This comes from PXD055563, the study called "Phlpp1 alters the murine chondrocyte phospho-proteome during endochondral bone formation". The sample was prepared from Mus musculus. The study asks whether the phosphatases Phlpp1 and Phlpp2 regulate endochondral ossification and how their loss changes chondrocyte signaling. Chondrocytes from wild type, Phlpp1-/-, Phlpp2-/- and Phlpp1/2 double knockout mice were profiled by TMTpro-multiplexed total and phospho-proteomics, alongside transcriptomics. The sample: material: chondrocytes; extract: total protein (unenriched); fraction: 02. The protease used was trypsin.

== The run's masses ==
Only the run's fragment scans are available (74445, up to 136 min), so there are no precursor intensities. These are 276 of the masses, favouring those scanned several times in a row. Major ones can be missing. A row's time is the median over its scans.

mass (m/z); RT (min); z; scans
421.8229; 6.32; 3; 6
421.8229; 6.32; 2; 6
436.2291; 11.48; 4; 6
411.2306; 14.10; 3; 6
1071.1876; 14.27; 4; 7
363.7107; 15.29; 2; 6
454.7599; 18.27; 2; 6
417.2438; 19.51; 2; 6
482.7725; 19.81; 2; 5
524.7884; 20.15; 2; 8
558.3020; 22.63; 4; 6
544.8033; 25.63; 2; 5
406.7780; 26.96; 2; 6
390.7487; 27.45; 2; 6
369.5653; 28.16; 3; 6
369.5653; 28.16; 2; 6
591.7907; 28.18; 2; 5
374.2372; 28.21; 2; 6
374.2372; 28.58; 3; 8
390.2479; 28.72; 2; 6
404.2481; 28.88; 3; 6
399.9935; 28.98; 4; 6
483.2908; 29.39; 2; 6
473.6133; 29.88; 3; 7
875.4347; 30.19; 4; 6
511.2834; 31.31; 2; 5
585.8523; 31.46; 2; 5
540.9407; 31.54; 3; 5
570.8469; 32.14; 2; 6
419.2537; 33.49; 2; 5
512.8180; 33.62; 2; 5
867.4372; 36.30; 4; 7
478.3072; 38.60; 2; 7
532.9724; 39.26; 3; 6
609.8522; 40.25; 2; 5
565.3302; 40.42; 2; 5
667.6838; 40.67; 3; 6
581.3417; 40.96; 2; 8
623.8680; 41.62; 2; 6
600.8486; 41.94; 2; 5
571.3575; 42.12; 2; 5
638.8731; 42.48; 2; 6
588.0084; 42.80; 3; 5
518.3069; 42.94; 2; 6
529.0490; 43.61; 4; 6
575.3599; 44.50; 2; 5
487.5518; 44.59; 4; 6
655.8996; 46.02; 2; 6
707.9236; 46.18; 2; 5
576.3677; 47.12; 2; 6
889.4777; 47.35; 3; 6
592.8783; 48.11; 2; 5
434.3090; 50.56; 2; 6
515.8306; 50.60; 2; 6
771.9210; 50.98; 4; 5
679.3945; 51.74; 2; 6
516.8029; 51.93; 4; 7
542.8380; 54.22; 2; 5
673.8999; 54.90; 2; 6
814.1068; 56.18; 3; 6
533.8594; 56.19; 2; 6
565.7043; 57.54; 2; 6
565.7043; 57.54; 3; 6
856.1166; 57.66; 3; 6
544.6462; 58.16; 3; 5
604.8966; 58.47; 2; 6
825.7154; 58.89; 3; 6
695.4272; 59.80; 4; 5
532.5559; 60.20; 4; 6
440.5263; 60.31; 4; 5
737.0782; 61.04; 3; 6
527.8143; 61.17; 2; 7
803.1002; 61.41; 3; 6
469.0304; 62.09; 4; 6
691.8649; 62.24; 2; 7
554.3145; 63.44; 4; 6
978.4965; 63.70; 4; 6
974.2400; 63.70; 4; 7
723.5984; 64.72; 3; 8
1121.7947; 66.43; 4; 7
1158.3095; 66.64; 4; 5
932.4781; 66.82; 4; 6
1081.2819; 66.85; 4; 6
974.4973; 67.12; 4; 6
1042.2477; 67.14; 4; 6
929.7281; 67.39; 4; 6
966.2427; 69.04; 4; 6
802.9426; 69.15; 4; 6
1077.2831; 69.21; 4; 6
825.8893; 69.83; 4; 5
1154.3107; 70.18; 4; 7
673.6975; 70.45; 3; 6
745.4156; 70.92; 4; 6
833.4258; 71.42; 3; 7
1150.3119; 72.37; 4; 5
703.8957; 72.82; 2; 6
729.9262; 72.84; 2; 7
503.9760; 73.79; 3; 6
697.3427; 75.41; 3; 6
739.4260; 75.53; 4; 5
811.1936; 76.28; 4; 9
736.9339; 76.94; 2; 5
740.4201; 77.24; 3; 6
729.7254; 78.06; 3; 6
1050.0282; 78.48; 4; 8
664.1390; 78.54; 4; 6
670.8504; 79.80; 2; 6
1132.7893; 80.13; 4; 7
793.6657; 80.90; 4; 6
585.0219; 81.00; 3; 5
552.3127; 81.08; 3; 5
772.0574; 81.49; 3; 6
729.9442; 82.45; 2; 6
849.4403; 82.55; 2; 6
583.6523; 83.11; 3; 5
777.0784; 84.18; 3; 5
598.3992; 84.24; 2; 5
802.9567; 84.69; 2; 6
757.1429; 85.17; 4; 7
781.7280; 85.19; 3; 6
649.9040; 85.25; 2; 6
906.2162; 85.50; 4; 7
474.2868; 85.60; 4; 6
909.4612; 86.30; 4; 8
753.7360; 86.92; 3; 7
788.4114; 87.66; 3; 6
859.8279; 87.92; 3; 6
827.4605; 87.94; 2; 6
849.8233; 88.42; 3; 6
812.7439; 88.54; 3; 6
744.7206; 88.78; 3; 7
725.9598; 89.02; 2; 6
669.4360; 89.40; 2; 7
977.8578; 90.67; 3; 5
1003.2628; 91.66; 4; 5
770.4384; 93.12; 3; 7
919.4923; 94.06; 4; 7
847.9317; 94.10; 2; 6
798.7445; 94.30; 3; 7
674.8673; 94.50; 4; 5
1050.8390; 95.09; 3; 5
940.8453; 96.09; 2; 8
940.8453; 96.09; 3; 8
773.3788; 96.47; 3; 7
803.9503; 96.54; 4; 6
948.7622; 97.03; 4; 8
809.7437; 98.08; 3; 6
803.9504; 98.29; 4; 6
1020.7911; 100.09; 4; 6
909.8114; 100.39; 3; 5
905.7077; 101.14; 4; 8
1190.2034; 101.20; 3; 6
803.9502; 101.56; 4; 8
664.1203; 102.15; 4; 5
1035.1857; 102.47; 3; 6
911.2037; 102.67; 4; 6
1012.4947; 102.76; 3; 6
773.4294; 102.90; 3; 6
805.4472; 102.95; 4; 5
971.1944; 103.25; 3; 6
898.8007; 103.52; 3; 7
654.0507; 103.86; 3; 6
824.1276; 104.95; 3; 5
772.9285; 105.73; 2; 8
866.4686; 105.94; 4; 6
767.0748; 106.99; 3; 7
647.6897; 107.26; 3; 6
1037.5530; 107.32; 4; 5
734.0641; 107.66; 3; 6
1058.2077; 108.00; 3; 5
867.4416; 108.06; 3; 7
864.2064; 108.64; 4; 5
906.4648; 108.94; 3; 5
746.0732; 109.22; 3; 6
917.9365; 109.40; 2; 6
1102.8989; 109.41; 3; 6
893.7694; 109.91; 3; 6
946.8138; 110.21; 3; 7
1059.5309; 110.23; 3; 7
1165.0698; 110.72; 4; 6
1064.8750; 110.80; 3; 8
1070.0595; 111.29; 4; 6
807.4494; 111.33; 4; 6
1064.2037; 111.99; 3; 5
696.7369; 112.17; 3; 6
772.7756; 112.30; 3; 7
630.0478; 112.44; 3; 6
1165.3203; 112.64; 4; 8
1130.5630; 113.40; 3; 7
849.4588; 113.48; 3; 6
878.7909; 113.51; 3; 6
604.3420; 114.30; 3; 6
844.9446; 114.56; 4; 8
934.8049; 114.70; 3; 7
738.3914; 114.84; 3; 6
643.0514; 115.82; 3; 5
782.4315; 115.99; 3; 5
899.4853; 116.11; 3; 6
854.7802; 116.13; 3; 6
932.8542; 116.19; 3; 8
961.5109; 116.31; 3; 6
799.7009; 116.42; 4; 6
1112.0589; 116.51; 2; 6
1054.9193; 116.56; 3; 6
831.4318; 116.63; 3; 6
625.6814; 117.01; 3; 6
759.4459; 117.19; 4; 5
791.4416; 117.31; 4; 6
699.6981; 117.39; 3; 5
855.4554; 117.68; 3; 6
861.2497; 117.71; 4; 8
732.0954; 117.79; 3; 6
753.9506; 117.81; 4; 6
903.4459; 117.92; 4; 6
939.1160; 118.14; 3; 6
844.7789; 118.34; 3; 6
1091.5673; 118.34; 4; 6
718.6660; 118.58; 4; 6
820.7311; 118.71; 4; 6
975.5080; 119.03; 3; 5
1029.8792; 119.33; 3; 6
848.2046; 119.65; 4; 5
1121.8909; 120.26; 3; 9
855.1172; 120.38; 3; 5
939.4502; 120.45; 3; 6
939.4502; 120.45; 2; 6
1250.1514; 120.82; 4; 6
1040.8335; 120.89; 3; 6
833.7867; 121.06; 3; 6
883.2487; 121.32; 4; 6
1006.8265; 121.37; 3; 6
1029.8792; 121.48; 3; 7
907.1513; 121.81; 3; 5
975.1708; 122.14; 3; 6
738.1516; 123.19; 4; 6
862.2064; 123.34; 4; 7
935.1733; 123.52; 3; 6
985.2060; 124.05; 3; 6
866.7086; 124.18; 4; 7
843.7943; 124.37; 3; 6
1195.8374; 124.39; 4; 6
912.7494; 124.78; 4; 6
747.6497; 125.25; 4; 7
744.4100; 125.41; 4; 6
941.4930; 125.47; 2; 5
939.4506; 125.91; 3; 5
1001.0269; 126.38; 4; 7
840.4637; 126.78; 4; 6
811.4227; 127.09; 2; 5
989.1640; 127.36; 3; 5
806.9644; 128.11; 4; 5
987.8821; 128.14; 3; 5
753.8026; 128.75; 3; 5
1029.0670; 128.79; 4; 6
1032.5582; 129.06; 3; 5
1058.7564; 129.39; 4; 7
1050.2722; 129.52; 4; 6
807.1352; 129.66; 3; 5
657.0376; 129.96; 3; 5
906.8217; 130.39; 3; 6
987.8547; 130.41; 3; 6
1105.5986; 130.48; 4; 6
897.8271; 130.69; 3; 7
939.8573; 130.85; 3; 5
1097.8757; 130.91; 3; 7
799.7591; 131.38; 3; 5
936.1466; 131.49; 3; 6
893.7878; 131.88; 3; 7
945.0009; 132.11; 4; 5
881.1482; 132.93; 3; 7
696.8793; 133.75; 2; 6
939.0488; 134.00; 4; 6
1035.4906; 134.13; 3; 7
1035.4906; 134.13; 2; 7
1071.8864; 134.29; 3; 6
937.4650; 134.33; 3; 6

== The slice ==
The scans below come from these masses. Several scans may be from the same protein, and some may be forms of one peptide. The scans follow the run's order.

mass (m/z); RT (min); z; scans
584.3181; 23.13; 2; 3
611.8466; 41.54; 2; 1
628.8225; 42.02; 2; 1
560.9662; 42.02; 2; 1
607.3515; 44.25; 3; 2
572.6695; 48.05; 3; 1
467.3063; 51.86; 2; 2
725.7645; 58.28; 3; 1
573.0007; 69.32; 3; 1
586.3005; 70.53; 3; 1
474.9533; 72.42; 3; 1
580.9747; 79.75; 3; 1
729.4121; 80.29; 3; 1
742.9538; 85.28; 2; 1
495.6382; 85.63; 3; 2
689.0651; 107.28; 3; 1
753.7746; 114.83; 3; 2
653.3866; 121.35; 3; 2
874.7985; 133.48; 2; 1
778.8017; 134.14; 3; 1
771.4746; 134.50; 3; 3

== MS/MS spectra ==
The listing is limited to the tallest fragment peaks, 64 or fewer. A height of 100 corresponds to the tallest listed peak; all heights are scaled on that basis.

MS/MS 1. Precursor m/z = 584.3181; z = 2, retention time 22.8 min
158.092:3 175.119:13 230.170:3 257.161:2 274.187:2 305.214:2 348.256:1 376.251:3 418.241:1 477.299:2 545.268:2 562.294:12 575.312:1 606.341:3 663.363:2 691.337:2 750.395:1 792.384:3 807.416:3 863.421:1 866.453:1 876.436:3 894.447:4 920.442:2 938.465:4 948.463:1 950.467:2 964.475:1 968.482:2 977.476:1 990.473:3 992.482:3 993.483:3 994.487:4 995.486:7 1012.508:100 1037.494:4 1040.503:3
Sequence: (tmtpro)-ATEGSGSVR
How sure: 99%
Also possible: nothing close
Interpreted peaks: y1-NH3 158.092, y1 175.119, y2-NH3 257.161, y2 274.187, whole tag 305.214, a1 348.256, b1 376.251, y4 418.241, b2 477.299, y6-NH3 545.268, y6 562.294, precursor-H2O^2 575.312, b3 606.341, b4 663.363, y7 691.337, b5 750.395, y8 792.384, b6 807.416, a7 866.453, b7-H2O 876.436, b7 894.447

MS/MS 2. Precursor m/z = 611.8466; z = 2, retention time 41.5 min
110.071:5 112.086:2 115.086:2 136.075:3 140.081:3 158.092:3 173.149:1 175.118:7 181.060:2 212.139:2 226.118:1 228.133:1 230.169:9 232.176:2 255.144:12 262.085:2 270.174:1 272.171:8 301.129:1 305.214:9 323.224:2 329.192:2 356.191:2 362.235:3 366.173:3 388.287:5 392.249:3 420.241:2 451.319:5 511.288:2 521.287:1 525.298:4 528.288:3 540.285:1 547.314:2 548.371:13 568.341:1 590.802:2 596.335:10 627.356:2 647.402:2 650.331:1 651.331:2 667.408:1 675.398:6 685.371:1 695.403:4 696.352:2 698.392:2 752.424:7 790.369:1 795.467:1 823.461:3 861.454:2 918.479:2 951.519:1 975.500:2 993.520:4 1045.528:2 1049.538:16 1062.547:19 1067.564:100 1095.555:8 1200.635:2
Sequence: (tmtpro)-GYAVGAQPR
How sure: 99%
Also possible: nothing close
Interpreted peaks: immonium R-NH3 112.086, immonium Y 136.075, y1-NH3 158.092, y1 175.118, internal-AVG 228.133, y2-NH3 255.144, y2 272.171, whole tag 305.214, internal-VGAQ 356.191, b1 362.235, b2 525.298, y5 528.288, a3 568.341, b3 596.335, y6 627.356, a4 667.408, b4 695.403, y7 698.392, b5 752.424, a6 795.467, b6 823.461, y8 861.454, b7 951.519

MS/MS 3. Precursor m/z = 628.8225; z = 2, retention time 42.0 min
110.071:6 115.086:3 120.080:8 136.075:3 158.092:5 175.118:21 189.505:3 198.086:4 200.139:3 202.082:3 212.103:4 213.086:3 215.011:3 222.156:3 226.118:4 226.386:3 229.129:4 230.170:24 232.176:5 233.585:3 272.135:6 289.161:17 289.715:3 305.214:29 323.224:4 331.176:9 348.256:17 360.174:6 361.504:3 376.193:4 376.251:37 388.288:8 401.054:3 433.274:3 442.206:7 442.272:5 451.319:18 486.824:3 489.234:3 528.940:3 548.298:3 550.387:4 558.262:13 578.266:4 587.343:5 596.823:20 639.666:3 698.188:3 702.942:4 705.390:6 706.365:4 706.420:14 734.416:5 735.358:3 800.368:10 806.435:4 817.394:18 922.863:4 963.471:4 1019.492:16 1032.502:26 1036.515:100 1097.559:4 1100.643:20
Sequence: (tmtpro)-APGGFM(ox)SNR
How sure: 99%
Also possible: nothing close
Interpreted peaks: immonium F 120.080, y1-NH3 158.092, y1 175.118, internal-PGG 212.103, y2-NH3 272.135, y2 289.161, whole tag 305.214, a1 348.256, y3 376.193, b1 376.251, b4 587.343, precursor-CH4SO^2 596.823, a5 706.420, b5 734.416, y8-CH4SO 817.394

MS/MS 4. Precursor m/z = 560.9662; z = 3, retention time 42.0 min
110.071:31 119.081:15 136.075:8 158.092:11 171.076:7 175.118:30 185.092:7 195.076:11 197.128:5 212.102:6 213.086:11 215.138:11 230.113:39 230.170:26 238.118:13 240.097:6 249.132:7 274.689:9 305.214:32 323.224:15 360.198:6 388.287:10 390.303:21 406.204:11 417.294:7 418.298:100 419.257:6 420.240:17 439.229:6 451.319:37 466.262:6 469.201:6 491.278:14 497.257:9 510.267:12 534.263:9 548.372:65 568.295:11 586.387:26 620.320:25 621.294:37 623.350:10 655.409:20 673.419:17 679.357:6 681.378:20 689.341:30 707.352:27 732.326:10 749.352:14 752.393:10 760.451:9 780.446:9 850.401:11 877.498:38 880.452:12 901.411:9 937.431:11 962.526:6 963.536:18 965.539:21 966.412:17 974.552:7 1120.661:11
Sequence: (tmtpro)-IPASASTQSQGSSR
How sure: 99%
Also possible: nothing close
Interpreted peaks: y1-NH3 158.092, y1 175.118, internal-ASA-H2O 212.102, internal-ASA 230.113, whole tag 305.214, a1 390.303, y4 406.204, b1 418.298, y5 534.263, b3 586.387, y6 621.294, b4-H2O 655.409, b4 673.419, y7-NH3 732.326, y7 749.352, y8 850.401, y9 937.431

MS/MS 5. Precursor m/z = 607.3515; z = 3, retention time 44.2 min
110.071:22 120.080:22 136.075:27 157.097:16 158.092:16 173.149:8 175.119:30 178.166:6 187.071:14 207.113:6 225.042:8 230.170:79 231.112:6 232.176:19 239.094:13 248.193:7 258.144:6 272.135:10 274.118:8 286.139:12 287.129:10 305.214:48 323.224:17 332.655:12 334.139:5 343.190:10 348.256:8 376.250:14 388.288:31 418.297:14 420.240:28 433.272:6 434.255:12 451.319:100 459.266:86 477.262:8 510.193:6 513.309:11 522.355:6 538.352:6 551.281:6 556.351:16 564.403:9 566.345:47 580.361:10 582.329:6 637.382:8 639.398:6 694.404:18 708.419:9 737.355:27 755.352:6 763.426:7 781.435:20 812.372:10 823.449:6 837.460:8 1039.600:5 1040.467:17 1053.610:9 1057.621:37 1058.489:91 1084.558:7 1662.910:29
Sequence: (tmtpro)-DMK(tmtpro)EQEK(tmtpro)
How sure: 90%
Also possible: nothing close
Interpreted peaks: whole tag 305.214, b1 420.240, y1 451.319, b2 551.281, y2 580.361, y3 708.419, y4 837.460
Probable second peptide in the scan: (tmtpro)-GDYDGIGGR [z=2] - y1 175.119, y5 459.266, b2 477.262, y7 737.355, b4 755.352, b5 812.372

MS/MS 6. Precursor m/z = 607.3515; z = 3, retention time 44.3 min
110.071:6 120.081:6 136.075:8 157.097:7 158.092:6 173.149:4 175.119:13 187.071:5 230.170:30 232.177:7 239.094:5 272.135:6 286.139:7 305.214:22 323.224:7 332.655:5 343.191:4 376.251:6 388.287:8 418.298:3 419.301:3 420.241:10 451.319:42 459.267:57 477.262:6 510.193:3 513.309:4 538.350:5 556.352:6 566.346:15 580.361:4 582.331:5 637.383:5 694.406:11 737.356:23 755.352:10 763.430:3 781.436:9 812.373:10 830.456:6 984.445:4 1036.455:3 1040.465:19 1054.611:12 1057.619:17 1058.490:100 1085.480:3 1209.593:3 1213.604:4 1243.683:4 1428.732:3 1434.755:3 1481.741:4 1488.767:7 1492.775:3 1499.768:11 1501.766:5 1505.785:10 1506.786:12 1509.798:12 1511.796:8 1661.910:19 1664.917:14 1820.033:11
Same precursor as scan 5 and at about the same time. The peaks in common include that scan's b1, y1 and y2.
Sequence: (tmtpro)-DMK(tmtpro)EQEK(tmtpro)
How sure: 90%
Also possible: nothing close
Interpreted peaks: whole tag 305.214, b1 420.241, y1 451.319, y2 580.361, precursor 1820.033
Probable second peptide in the scan: (tmtpro)-GDYDGIGGR [z=2] - y1 175.119, y5 459.267, b2 477.262, y7 737.356, b4 755.352, b5 812.373

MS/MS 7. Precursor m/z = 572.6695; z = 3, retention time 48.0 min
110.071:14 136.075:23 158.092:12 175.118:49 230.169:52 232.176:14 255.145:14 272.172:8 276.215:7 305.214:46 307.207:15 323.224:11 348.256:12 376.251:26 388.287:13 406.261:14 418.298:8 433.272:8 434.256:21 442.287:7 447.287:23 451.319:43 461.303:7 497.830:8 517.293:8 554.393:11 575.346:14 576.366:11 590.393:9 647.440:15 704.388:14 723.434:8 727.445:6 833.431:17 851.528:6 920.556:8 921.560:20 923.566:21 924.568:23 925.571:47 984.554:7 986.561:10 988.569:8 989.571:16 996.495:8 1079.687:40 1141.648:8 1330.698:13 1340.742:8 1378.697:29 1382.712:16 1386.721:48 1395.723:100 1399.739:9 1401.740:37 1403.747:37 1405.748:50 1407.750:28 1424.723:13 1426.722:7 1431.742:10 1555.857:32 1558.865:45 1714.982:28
Sequence: (tmtpro)-AAQEEYIK(tmtpro)R
How sure: 99%
Also possible: nothing close
Interpreted peaks: immonium Y 136.075, y1-NH3 158.092, y1 175.118, whole tag 305.214, a1 348.256, b1 376.251, y4^2 442.287, b2 447.287, b3 575.346, y2-NH3 590.393, b4 704.388, b5 833.431, b6 996.495, y6 1141.648, y8 1340.742

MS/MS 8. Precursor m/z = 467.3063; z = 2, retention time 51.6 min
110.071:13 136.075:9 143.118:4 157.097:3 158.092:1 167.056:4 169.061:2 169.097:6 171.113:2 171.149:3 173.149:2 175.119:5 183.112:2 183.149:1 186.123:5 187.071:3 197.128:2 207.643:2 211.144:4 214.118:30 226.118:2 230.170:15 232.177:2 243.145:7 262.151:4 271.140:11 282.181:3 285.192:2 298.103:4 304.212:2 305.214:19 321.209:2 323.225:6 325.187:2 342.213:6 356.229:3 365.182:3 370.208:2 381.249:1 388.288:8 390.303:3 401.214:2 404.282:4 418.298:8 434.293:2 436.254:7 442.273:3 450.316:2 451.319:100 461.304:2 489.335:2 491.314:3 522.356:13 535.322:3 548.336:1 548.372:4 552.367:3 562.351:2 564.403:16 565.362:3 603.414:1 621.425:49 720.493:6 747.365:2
Sequence: GGVVGIK(tmtpro)
How sure: 85%
Also possible: nothing close
Interpreted peaks: internal-GI-CO 143.118, internal-GV 157.097, internal-GI 171.113, a3 186.123, b3 214.118, whole tag 305.214, a5 342.213, b5 370.208, y1-NH3 434.293, y1 451.319, y2 564.403, y3-H2O 603.414, y3 621.425, y4 720.493

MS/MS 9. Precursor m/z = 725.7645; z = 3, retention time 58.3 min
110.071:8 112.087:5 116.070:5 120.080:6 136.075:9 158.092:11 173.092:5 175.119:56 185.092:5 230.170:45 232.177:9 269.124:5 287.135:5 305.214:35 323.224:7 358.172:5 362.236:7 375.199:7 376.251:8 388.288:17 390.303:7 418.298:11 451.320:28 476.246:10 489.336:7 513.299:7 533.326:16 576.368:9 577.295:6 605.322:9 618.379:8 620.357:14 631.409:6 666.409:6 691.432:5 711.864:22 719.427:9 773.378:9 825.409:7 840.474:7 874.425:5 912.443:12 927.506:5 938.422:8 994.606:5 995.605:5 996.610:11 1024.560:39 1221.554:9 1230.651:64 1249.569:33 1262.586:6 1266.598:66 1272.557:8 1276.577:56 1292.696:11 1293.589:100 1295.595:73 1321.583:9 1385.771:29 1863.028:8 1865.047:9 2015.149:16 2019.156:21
Sequence: (tmtpro)-IDSVK(tmtpro)PSSSSQK(tmtpro)
How sure: 90%
Also possible: nothing close
Interpreted peaks: whole tag 305.214, a1 390.303, b1 418.298, y1 451.320, b2 533.326, b5^2 576.368, b3 620.357, y3 666.409, a4 691.432, b4 719.427, y5 840.474, y6 927.506, y7 1024.560

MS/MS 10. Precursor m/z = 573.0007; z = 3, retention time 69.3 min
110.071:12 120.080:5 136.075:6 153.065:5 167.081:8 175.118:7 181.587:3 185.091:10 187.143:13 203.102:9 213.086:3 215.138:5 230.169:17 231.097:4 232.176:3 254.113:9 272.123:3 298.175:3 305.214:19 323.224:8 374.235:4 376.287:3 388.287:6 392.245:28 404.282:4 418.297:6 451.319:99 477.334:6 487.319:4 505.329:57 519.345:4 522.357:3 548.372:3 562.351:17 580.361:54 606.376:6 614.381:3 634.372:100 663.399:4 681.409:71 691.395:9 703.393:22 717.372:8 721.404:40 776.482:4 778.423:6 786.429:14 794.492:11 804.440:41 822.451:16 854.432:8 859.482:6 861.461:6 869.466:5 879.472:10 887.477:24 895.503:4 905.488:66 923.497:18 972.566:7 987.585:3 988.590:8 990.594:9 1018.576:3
Sequence: (tmtpro)-SLESTTLTEK(tmtpro)
How sure: 99%
Also possible: nothing close
Interpreted peaks: internal-TT-H2O 185.091, internal-TL-CO 187.143, internal-TT 203.102, internal-TE-H2O 213.086, internal-TL 215.138, internal-TE 231.097, whole tag 305.214, b1 392.245, y1 451.319, a2 477.334, b2-H2O 487.319, b2 505.329, y2-H2O 562.351, y2 580.361, a3 606.376, b3 634.372, y3-H2O 663.399, y3 681.409, b4-H2O 703.393, b4 721.404, y4-H2O 776.482, y4 794.492, b5-H2O 804.440, b5 822.451, a6 895.503, b6-H2O 905.488, b6 923.497, b7-H2O 1018.576

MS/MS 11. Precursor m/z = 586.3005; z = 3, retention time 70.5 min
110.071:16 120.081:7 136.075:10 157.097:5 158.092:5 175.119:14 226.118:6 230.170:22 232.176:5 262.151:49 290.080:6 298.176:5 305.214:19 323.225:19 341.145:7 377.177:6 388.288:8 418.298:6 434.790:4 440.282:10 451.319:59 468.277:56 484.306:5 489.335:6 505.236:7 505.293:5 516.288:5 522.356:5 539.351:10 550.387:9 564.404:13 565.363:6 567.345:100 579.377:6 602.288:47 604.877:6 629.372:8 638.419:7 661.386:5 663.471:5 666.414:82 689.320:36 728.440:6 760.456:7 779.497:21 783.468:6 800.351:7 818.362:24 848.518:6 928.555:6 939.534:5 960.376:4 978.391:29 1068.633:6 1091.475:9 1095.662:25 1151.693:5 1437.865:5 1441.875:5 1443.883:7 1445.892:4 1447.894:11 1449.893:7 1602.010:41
Sequence: (tmtpro)-YVVLC(cam)ESPQDSR
How sure: 99%
Also possible: nothing close
Interpreted peaks: immonium Y 136.075, y1-NH3 158.092, y1 175.119, internal-PQ 226.118, y2 262.151, internal-C(cam)E 290.080, whole tag 305.214, internal-PQD 341.145, y3 377.177, a1 440.282, b1 468.277, y4 505.236, a2 539.351, b2 567.345, y5 602.288, a3 638.419, b3 666.414, y6 689.320, b4 779.497, y7-H2O 800.351, y7 818.362, b5 939.534, y8-H2O 960.376, y8 978.391, y9 1091.475

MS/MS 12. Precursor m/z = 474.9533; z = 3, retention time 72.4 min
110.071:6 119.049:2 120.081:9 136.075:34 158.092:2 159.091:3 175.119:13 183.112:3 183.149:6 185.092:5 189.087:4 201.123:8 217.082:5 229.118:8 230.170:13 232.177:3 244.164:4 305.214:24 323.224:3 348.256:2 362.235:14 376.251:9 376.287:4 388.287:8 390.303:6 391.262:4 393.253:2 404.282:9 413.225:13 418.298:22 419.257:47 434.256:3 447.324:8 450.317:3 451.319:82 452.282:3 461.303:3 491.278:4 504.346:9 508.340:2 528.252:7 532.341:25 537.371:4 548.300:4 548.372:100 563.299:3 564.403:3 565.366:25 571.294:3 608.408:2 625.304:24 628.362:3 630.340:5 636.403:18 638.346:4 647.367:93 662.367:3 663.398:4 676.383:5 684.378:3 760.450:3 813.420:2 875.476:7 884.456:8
Sequence: (tmtpro)-NLDIDPK(tmtpro)
How sure: 98%
Also possible: nothing close
Interpreted peaks: internal-LD-CO 201.123, internal-LD 229.118, whole tag 305.214, a1 391.262, b1 419.257, y1 451.319, a2 504.346, b2 532.341, y2 548.372, b3-NH3 630.340, b3 647.367, y3 663.398, b4 760.450, b5 875.476

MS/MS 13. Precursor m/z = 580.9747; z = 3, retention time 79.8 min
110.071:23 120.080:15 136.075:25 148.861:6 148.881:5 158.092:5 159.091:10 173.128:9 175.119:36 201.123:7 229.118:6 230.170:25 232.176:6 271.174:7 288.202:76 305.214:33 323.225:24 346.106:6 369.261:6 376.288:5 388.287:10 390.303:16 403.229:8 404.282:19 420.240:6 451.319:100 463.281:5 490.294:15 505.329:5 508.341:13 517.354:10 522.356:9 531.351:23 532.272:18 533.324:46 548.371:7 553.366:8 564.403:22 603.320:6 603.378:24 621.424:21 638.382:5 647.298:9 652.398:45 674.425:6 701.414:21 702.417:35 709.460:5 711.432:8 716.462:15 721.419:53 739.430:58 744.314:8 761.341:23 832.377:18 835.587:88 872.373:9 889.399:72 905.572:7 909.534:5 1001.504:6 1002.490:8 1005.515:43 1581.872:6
Sequence: (tmtpro)-LYASLGANDEDIR
How sure: 99%
Also possible: nothing close
Interpreted peaks: immonium Y 136.075, y1-NH3 158.092, y1 175.119, y2-NH3 271.174, y2 288.202, whole tag 305.214, a1 390.303, y3 403.229, y4 532.272, a2 553.366, y5 647.298, b3 652.398, a4 711.432, b4-H2O 721.419, b4 739.430, y6-NH3 744.314, y6 761.341, y7 832.377, y8-NH3 872.373, y8 889.399, b6 909.534, y9 1002.490

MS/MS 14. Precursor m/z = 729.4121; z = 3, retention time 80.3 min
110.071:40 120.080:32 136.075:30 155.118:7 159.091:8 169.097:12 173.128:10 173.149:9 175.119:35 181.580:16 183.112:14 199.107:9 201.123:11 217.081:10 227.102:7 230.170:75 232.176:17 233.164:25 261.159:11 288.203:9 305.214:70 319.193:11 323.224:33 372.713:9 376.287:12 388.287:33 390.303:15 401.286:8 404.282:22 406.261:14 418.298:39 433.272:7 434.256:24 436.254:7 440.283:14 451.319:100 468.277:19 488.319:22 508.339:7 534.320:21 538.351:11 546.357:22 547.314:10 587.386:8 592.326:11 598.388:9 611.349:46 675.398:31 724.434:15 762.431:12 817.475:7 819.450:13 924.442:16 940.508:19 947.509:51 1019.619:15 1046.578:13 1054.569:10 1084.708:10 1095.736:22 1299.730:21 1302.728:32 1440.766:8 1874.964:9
Sequence: (tmtpro)-LQESGQVTVSELC(cam)K(tmtpro)
How sure: 90%
Also possible: nothing close
Interpreted peaks: whole tag 305.214, a1 390.303, b1 418.298, y1 451.319, b2 546.357, y2 611.349, b3 675.398, y3 724.434, b4 762.431, b5 819.450, y5 940.508, b6 947.509, b7 1046.578

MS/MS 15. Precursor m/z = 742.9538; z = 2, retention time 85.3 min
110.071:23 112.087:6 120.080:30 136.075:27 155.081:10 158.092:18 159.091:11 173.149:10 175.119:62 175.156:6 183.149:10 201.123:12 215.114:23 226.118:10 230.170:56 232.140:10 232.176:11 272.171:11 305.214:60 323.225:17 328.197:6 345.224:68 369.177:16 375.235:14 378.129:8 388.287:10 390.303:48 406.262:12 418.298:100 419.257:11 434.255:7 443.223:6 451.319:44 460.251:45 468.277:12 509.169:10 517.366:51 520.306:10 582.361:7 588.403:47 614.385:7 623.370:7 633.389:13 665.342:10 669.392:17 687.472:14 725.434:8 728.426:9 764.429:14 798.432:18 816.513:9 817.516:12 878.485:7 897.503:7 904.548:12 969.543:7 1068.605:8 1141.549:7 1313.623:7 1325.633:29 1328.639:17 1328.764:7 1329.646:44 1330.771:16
Sequence: (tmtpro)-LVAVESMK(tmtpro)
How sure: 99%
Also possible: nothing close
Interpreted peaks: whole tag 305.214, a1 390.303, b1 418.298, y1 451.319, b2 517.366, y2 582.361, b3 588.403, y3 669.392, b4 687.472, y4 798.432, b5 816.513, y5 897.503

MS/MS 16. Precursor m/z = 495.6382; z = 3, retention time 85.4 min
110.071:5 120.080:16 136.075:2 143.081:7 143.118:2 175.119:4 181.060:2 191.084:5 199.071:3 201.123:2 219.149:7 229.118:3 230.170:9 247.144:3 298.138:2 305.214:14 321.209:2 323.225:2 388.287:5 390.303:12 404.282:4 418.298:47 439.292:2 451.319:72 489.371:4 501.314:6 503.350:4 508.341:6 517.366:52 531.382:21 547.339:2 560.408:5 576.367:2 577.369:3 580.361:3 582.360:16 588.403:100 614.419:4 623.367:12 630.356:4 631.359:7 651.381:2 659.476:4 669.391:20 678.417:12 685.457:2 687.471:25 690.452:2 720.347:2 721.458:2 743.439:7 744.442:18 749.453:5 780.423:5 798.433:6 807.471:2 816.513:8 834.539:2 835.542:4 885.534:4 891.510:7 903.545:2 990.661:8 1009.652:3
The same neutral mass as scan 15, at another charge and at about the same time. Recurring here: that scan's b2, b3, b4, b5, y1, y2, y3 and y4.
Sequence: (tmtpro)-LVAVESMK(tmtpro)
How sure: 99%
Also possible: nothing close
Interpreted peaks: internal-VE-CO 201.123, internal-VE 229.118, whole tag 305.214, a1 390.303, b1 418.298, y1 451.319, a2 489.371, b2 517.366, a3 560.408, y2 582.360, b3 588.403, y3-H2O 651.381, a4 659.476, y3 669.391, b4 687.471, y4-H2O 780.423, y4 798.433, b5 816.513, b6-H2O 885.534, b6 903.545

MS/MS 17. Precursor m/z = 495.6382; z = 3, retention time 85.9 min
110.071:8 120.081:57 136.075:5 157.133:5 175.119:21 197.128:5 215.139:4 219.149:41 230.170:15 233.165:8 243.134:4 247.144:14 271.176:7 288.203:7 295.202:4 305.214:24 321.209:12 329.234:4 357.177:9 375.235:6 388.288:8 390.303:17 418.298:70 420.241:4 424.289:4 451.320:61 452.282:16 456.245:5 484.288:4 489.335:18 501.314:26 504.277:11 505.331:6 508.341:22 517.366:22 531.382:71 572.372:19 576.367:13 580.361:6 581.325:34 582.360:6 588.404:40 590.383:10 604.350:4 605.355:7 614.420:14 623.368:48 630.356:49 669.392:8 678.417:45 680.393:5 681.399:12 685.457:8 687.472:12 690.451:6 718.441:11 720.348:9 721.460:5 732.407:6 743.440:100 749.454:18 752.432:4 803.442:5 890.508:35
Same precursor as scan 16 and at about the same time. Recurring here: that scan's b1, b2, b3, b4, y1, y2 and y3.
Sequence: (tmtpro)-LVAVESMK(tmtpro)
How sure: 99%
Also possible: nothing close
Interpreted peaks: whole tag 305.214, a1 390.303, b1 418.298, y1 451.320, b2 517.366, y2 582.360, b3 588.404, y3 669.392, b4 687.472

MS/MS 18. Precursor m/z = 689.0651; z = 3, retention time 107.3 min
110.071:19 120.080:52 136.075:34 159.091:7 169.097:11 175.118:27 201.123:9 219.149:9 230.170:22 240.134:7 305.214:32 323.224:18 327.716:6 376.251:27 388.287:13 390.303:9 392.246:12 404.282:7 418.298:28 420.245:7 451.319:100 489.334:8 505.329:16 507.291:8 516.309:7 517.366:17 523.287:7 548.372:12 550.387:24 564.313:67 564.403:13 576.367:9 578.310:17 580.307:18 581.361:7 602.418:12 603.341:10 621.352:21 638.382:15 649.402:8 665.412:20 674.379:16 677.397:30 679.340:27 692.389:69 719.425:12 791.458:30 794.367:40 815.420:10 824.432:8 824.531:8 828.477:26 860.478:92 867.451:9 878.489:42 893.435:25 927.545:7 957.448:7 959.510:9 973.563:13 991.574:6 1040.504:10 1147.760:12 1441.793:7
Sequence: (tmtpro)-ATGSAVSIFVYDVK(tmtpro)
How sure: 99%
Also possible: nothing close
Interpreted peaks: immonium F 120.080, immonium Y 136.075, internal-SI 201.123, whole tag 305.214, b1 376.251, y1 451.319, b3-H2O 516.309, internal-IFVY 523.287, y2 550.387, b4-H2O 603.341, b4 621.352, y3 665.412, b5-H2O 674.379, b5 692.389, b6 791.458, y4 828.477, b7-H2O 860.478, b7 878.489, y5 927.545, b8-H2O 973.563, b8 991.574

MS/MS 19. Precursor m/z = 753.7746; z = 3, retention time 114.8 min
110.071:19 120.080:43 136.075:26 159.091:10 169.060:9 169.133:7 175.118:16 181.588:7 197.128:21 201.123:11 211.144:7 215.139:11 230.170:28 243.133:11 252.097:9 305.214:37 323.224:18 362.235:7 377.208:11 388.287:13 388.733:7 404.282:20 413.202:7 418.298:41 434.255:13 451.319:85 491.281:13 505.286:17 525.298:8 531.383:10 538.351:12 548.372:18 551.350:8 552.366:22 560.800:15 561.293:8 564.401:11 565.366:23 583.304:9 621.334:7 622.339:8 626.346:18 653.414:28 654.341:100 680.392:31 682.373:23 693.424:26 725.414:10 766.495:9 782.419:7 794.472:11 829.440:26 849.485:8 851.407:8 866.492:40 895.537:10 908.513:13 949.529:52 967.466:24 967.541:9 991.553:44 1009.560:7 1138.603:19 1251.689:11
Sequence: (tmtpro)-LFQTNTELLELTTK(tmtpro)
How sure: 99%
Also possible: nothing close
Interpreted peaks: immonium F 120.080, whole tag 305.214, b1 418.298, y1 451.319, y2 552.366, b2 565.366, y3 653.414, b3 693.424, y4 766.495, b4 794.472, y5 895.537, b5 908.513, b6-H2O 991.553, b6 1009.560, b7 1138.603, b8 1251.689

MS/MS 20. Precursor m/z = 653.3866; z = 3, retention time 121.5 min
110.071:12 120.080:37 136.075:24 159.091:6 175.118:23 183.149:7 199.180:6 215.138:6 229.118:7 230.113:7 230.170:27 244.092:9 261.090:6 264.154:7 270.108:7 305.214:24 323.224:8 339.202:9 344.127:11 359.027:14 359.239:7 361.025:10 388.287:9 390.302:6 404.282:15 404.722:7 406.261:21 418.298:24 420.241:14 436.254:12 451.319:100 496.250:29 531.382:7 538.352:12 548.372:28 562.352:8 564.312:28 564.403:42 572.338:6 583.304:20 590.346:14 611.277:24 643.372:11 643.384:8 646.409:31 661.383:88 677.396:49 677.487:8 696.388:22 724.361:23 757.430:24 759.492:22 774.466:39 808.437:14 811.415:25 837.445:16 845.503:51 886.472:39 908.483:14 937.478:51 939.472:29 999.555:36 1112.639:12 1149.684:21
Sequence: (tmtpro)-DYLDQLTQILK(tmtpro)
How sure: 99%
Also possible: nothing close
Interpreted peaks: immonium Y 136.075, whole tag 305.214, b1 420.241, y1 451.319, y2 564.403, b2 583.304, y3 677.487, b3 696.388, b4 811.415, b5 939.472

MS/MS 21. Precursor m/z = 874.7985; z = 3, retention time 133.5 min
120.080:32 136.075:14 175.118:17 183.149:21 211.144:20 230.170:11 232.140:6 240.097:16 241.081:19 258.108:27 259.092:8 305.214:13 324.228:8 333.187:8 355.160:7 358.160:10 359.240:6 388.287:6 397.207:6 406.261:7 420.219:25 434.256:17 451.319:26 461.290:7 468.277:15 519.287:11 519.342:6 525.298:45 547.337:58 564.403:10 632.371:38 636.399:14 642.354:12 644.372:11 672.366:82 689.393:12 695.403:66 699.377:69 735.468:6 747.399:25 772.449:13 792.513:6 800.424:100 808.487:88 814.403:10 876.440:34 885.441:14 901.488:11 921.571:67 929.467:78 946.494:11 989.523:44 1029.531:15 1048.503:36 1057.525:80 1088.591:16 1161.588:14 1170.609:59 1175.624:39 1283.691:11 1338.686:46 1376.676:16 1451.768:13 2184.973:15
Sequence: (tmtpro)-YGFQEQLLYSVLEDLVSTGR selected as M+1
How sure: 99%
Also possible: nothing close
Interpreted peaks: immonium F 120.080, immonium Y 136.075, y1 175.118, y2 232.140, internal-QE-H2O 240.097, internal-QE 258.108, whole tag 305.214, y3 333.187, internal-LED 358.160, y4 420.219, b1 468.277, y5 519.287, b2 525.298, y6 632.371, a3 644.372, b3 672.366, y7 747.399, b4 800.424, y8 876.440, b5 929.467, y9 989.523, a6 1029.531, b6 1057.525, y10 1088.591, b7 1170.609, y11 1175.624, b8 1283.691, y12 1338.686, y13 1451.768

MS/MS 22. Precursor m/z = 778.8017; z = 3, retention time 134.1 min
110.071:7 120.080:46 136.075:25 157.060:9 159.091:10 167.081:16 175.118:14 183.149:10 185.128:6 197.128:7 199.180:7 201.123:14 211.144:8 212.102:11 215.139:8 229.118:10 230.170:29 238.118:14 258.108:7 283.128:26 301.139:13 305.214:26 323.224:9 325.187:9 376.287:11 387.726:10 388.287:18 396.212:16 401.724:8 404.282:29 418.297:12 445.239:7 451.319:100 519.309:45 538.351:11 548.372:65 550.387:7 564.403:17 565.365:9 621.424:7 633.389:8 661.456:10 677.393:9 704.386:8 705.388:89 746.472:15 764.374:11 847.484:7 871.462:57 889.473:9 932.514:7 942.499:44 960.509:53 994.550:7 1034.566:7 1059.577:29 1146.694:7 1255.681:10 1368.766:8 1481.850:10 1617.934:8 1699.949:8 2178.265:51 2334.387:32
Sequence: (tmtpro)-VQALTTDISLIFAALK(tmtpro), carrying a sodium ion in place of a proton (+21.982 Da) at an undetermined site
How sure: 40%
Also possible: nothing close
Interpreted peaks: immonium F 120.080, whole tag 305.214, a1 376.287, b1 404.282, y1 451.319, y2 564.403, b9 1255.681, b10 1368.766, b11 1481.850, b13 1699.949, precursor 2334.387

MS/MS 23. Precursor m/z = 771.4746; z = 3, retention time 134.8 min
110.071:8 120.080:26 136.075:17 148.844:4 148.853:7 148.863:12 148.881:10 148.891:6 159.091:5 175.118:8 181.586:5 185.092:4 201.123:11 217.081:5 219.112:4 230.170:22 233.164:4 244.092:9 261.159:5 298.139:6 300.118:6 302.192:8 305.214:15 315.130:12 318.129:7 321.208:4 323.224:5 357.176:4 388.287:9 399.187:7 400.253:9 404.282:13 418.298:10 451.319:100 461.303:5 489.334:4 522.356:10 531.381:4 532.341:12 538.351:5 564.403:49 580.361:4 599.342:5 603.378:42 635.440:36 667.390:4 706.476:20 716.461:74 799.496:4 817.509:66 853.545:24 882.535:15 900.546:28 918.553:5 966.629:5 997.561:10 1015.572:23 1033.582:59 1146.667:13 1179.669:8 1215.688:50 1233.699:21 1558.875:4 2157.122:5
Sequence: (tmtpro)-VQALTTDISLIFAALK(tmtpro)
How sure: 99%
Also possible: nothing close
Interpreted peaks: immonium F 120.080, internal-IS 201.123, internal-TD 217.081, internal-FA 219.112, internal-IF-CO 233.164, internal-IF 261.159, internal-TTD-H2O 300.118, whole tag 305.214, internal-TTD 318.129, b1 404.282, y1 451.319, b2 532.341, y2 564.403, b3 603.378, y3 635.440, y4 706.476, b4 716.461, b5-H2O 799.496, b5 817.509, y5 853.545, b6-H2O 900.546, b6 918.553, y6 966.629, b7-H2O 1015.572, b7 1033.582, b8 1146.667, b9-H2O 1215.688, b9 1233.699

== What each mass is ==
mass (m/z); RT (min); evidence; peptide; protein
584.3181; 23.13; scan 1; (tmtpro)-ATEGSGSVR; Ufl1
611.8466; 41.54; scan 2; (tmtpro)-GYAVGAQPR; Rbbp6
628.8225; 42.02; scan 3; (tmtpro)-APGGFM(ox)SNR; Scyl1
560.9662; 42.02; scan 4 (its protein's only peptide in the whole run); (tmtpro)-IPASASTQSQGSSR; Tmem176a (rests on one peptide)
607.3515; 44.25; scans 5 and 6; (tmtpro)-DMK(tmtpro)EQEK(tmtpro); Larp1
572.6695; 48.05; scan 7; (tmtpro)-AAQEEYIK(tmtpro)R; Aldoa
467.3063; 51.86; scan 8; GGVVGIK(tmtpro); Aldoa
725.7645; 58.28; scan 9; (tmtpro)-IDSVK(tmtpro)PSSSSQK(tmtpro); Rbbp6
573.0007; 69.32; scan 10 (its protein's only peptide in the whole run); (tmtpro)-SLESTTLTEK(tmtpro); Csrp2 (rests on one peptide)
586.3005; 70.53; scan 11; (tmtpro)-YVVLC(cam)ESPQDSR; Tbc1d15
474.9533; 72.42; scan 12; (tmtpro)-NLDIDPK(tmtpro); Larp1
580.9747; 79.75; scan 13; (tmtpro)-LYASLGANDEDIR; Armc8
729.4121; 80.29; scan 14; (tmtpro)-LQESGQVTVSELC(cam)K(tmtpro); Ufl1
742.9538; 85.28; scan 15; (tmtpro)-LVAVESMK(tmtpro); Tbc1d15
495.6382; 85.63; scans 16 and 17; (tmtpro)-LVAVESMK(tmtpro); Tbc1d15
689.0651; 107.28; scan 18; (tmtpro)-ATGSAVSIFVYDVK(tmtpro); Scyl1
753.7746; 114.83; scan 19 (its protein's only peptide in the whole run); (tmtpro)-LFQTNTELLELTTK(tmtpro); Atp11c (rests on one peptide)
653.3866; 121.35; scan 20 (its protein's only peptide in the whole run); (tmtpro)-DYLDQLTQILK(tmtpro); Mapk13 (rests on one peptide)
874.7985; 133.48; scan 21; (tmtpro)-YGFQEQLLYSVLEDLVSTGR selected as M+1; Ufl1
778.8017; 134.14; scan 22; (tmtpro)-VQALTTDISLIFAALK(tmtpro), carrying a sodium ion in place of a proton (+21.982 Da) at an undetermined site (only a guess); Larp1, if the peptide is right
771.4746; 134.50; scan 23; (tmtpro)-VQALTTDISLIFAALK(tmtpro); Larp1

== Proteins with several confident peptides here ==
- Scans 1, 14 and 21: 3 peptides of E3 UFM1-protein ligase 1 (Ufl1, Q8CCJ3). These scans cover residues 131-144, 210-229 and 425-433 of its 793 residues.
- Scans 2 and 9: 2 peptides of E3 ubiquitin-protein ligase RBBP6 (Rbbp6, P97868). These scans cover residues 845-853 and 1070-1081 of its 1790 residues.
- Scans 3 and 18: 2 peptides of N-terminal kinase-like protein (Scyl1, Q9EQC5). These scans cover residues 38-51 and 263-271 of its 806 residues.
- Scans 5, 6, 12 and 23: 3 peptides of La-related protein 1 (Larp1, Q6ZQ58). These scans cover residues 178-184, 422-437 and 981-987 of its 1072 residues. Scan 22 may belong here too.
- Scans 7 and 8: 2 peptides of Fructose-bisphosphate aldolase A (Aldoa, P05064). These scans cover residues 102-108 and 323-331 of its 364 residues.
- Scans 11, 15, 16 and 17: 2 peptides of TBC1 domain family member 15 (Tbc1d15, Q9CXF4). These scans cover residues 180-191 and 315-322 of its 671 residues.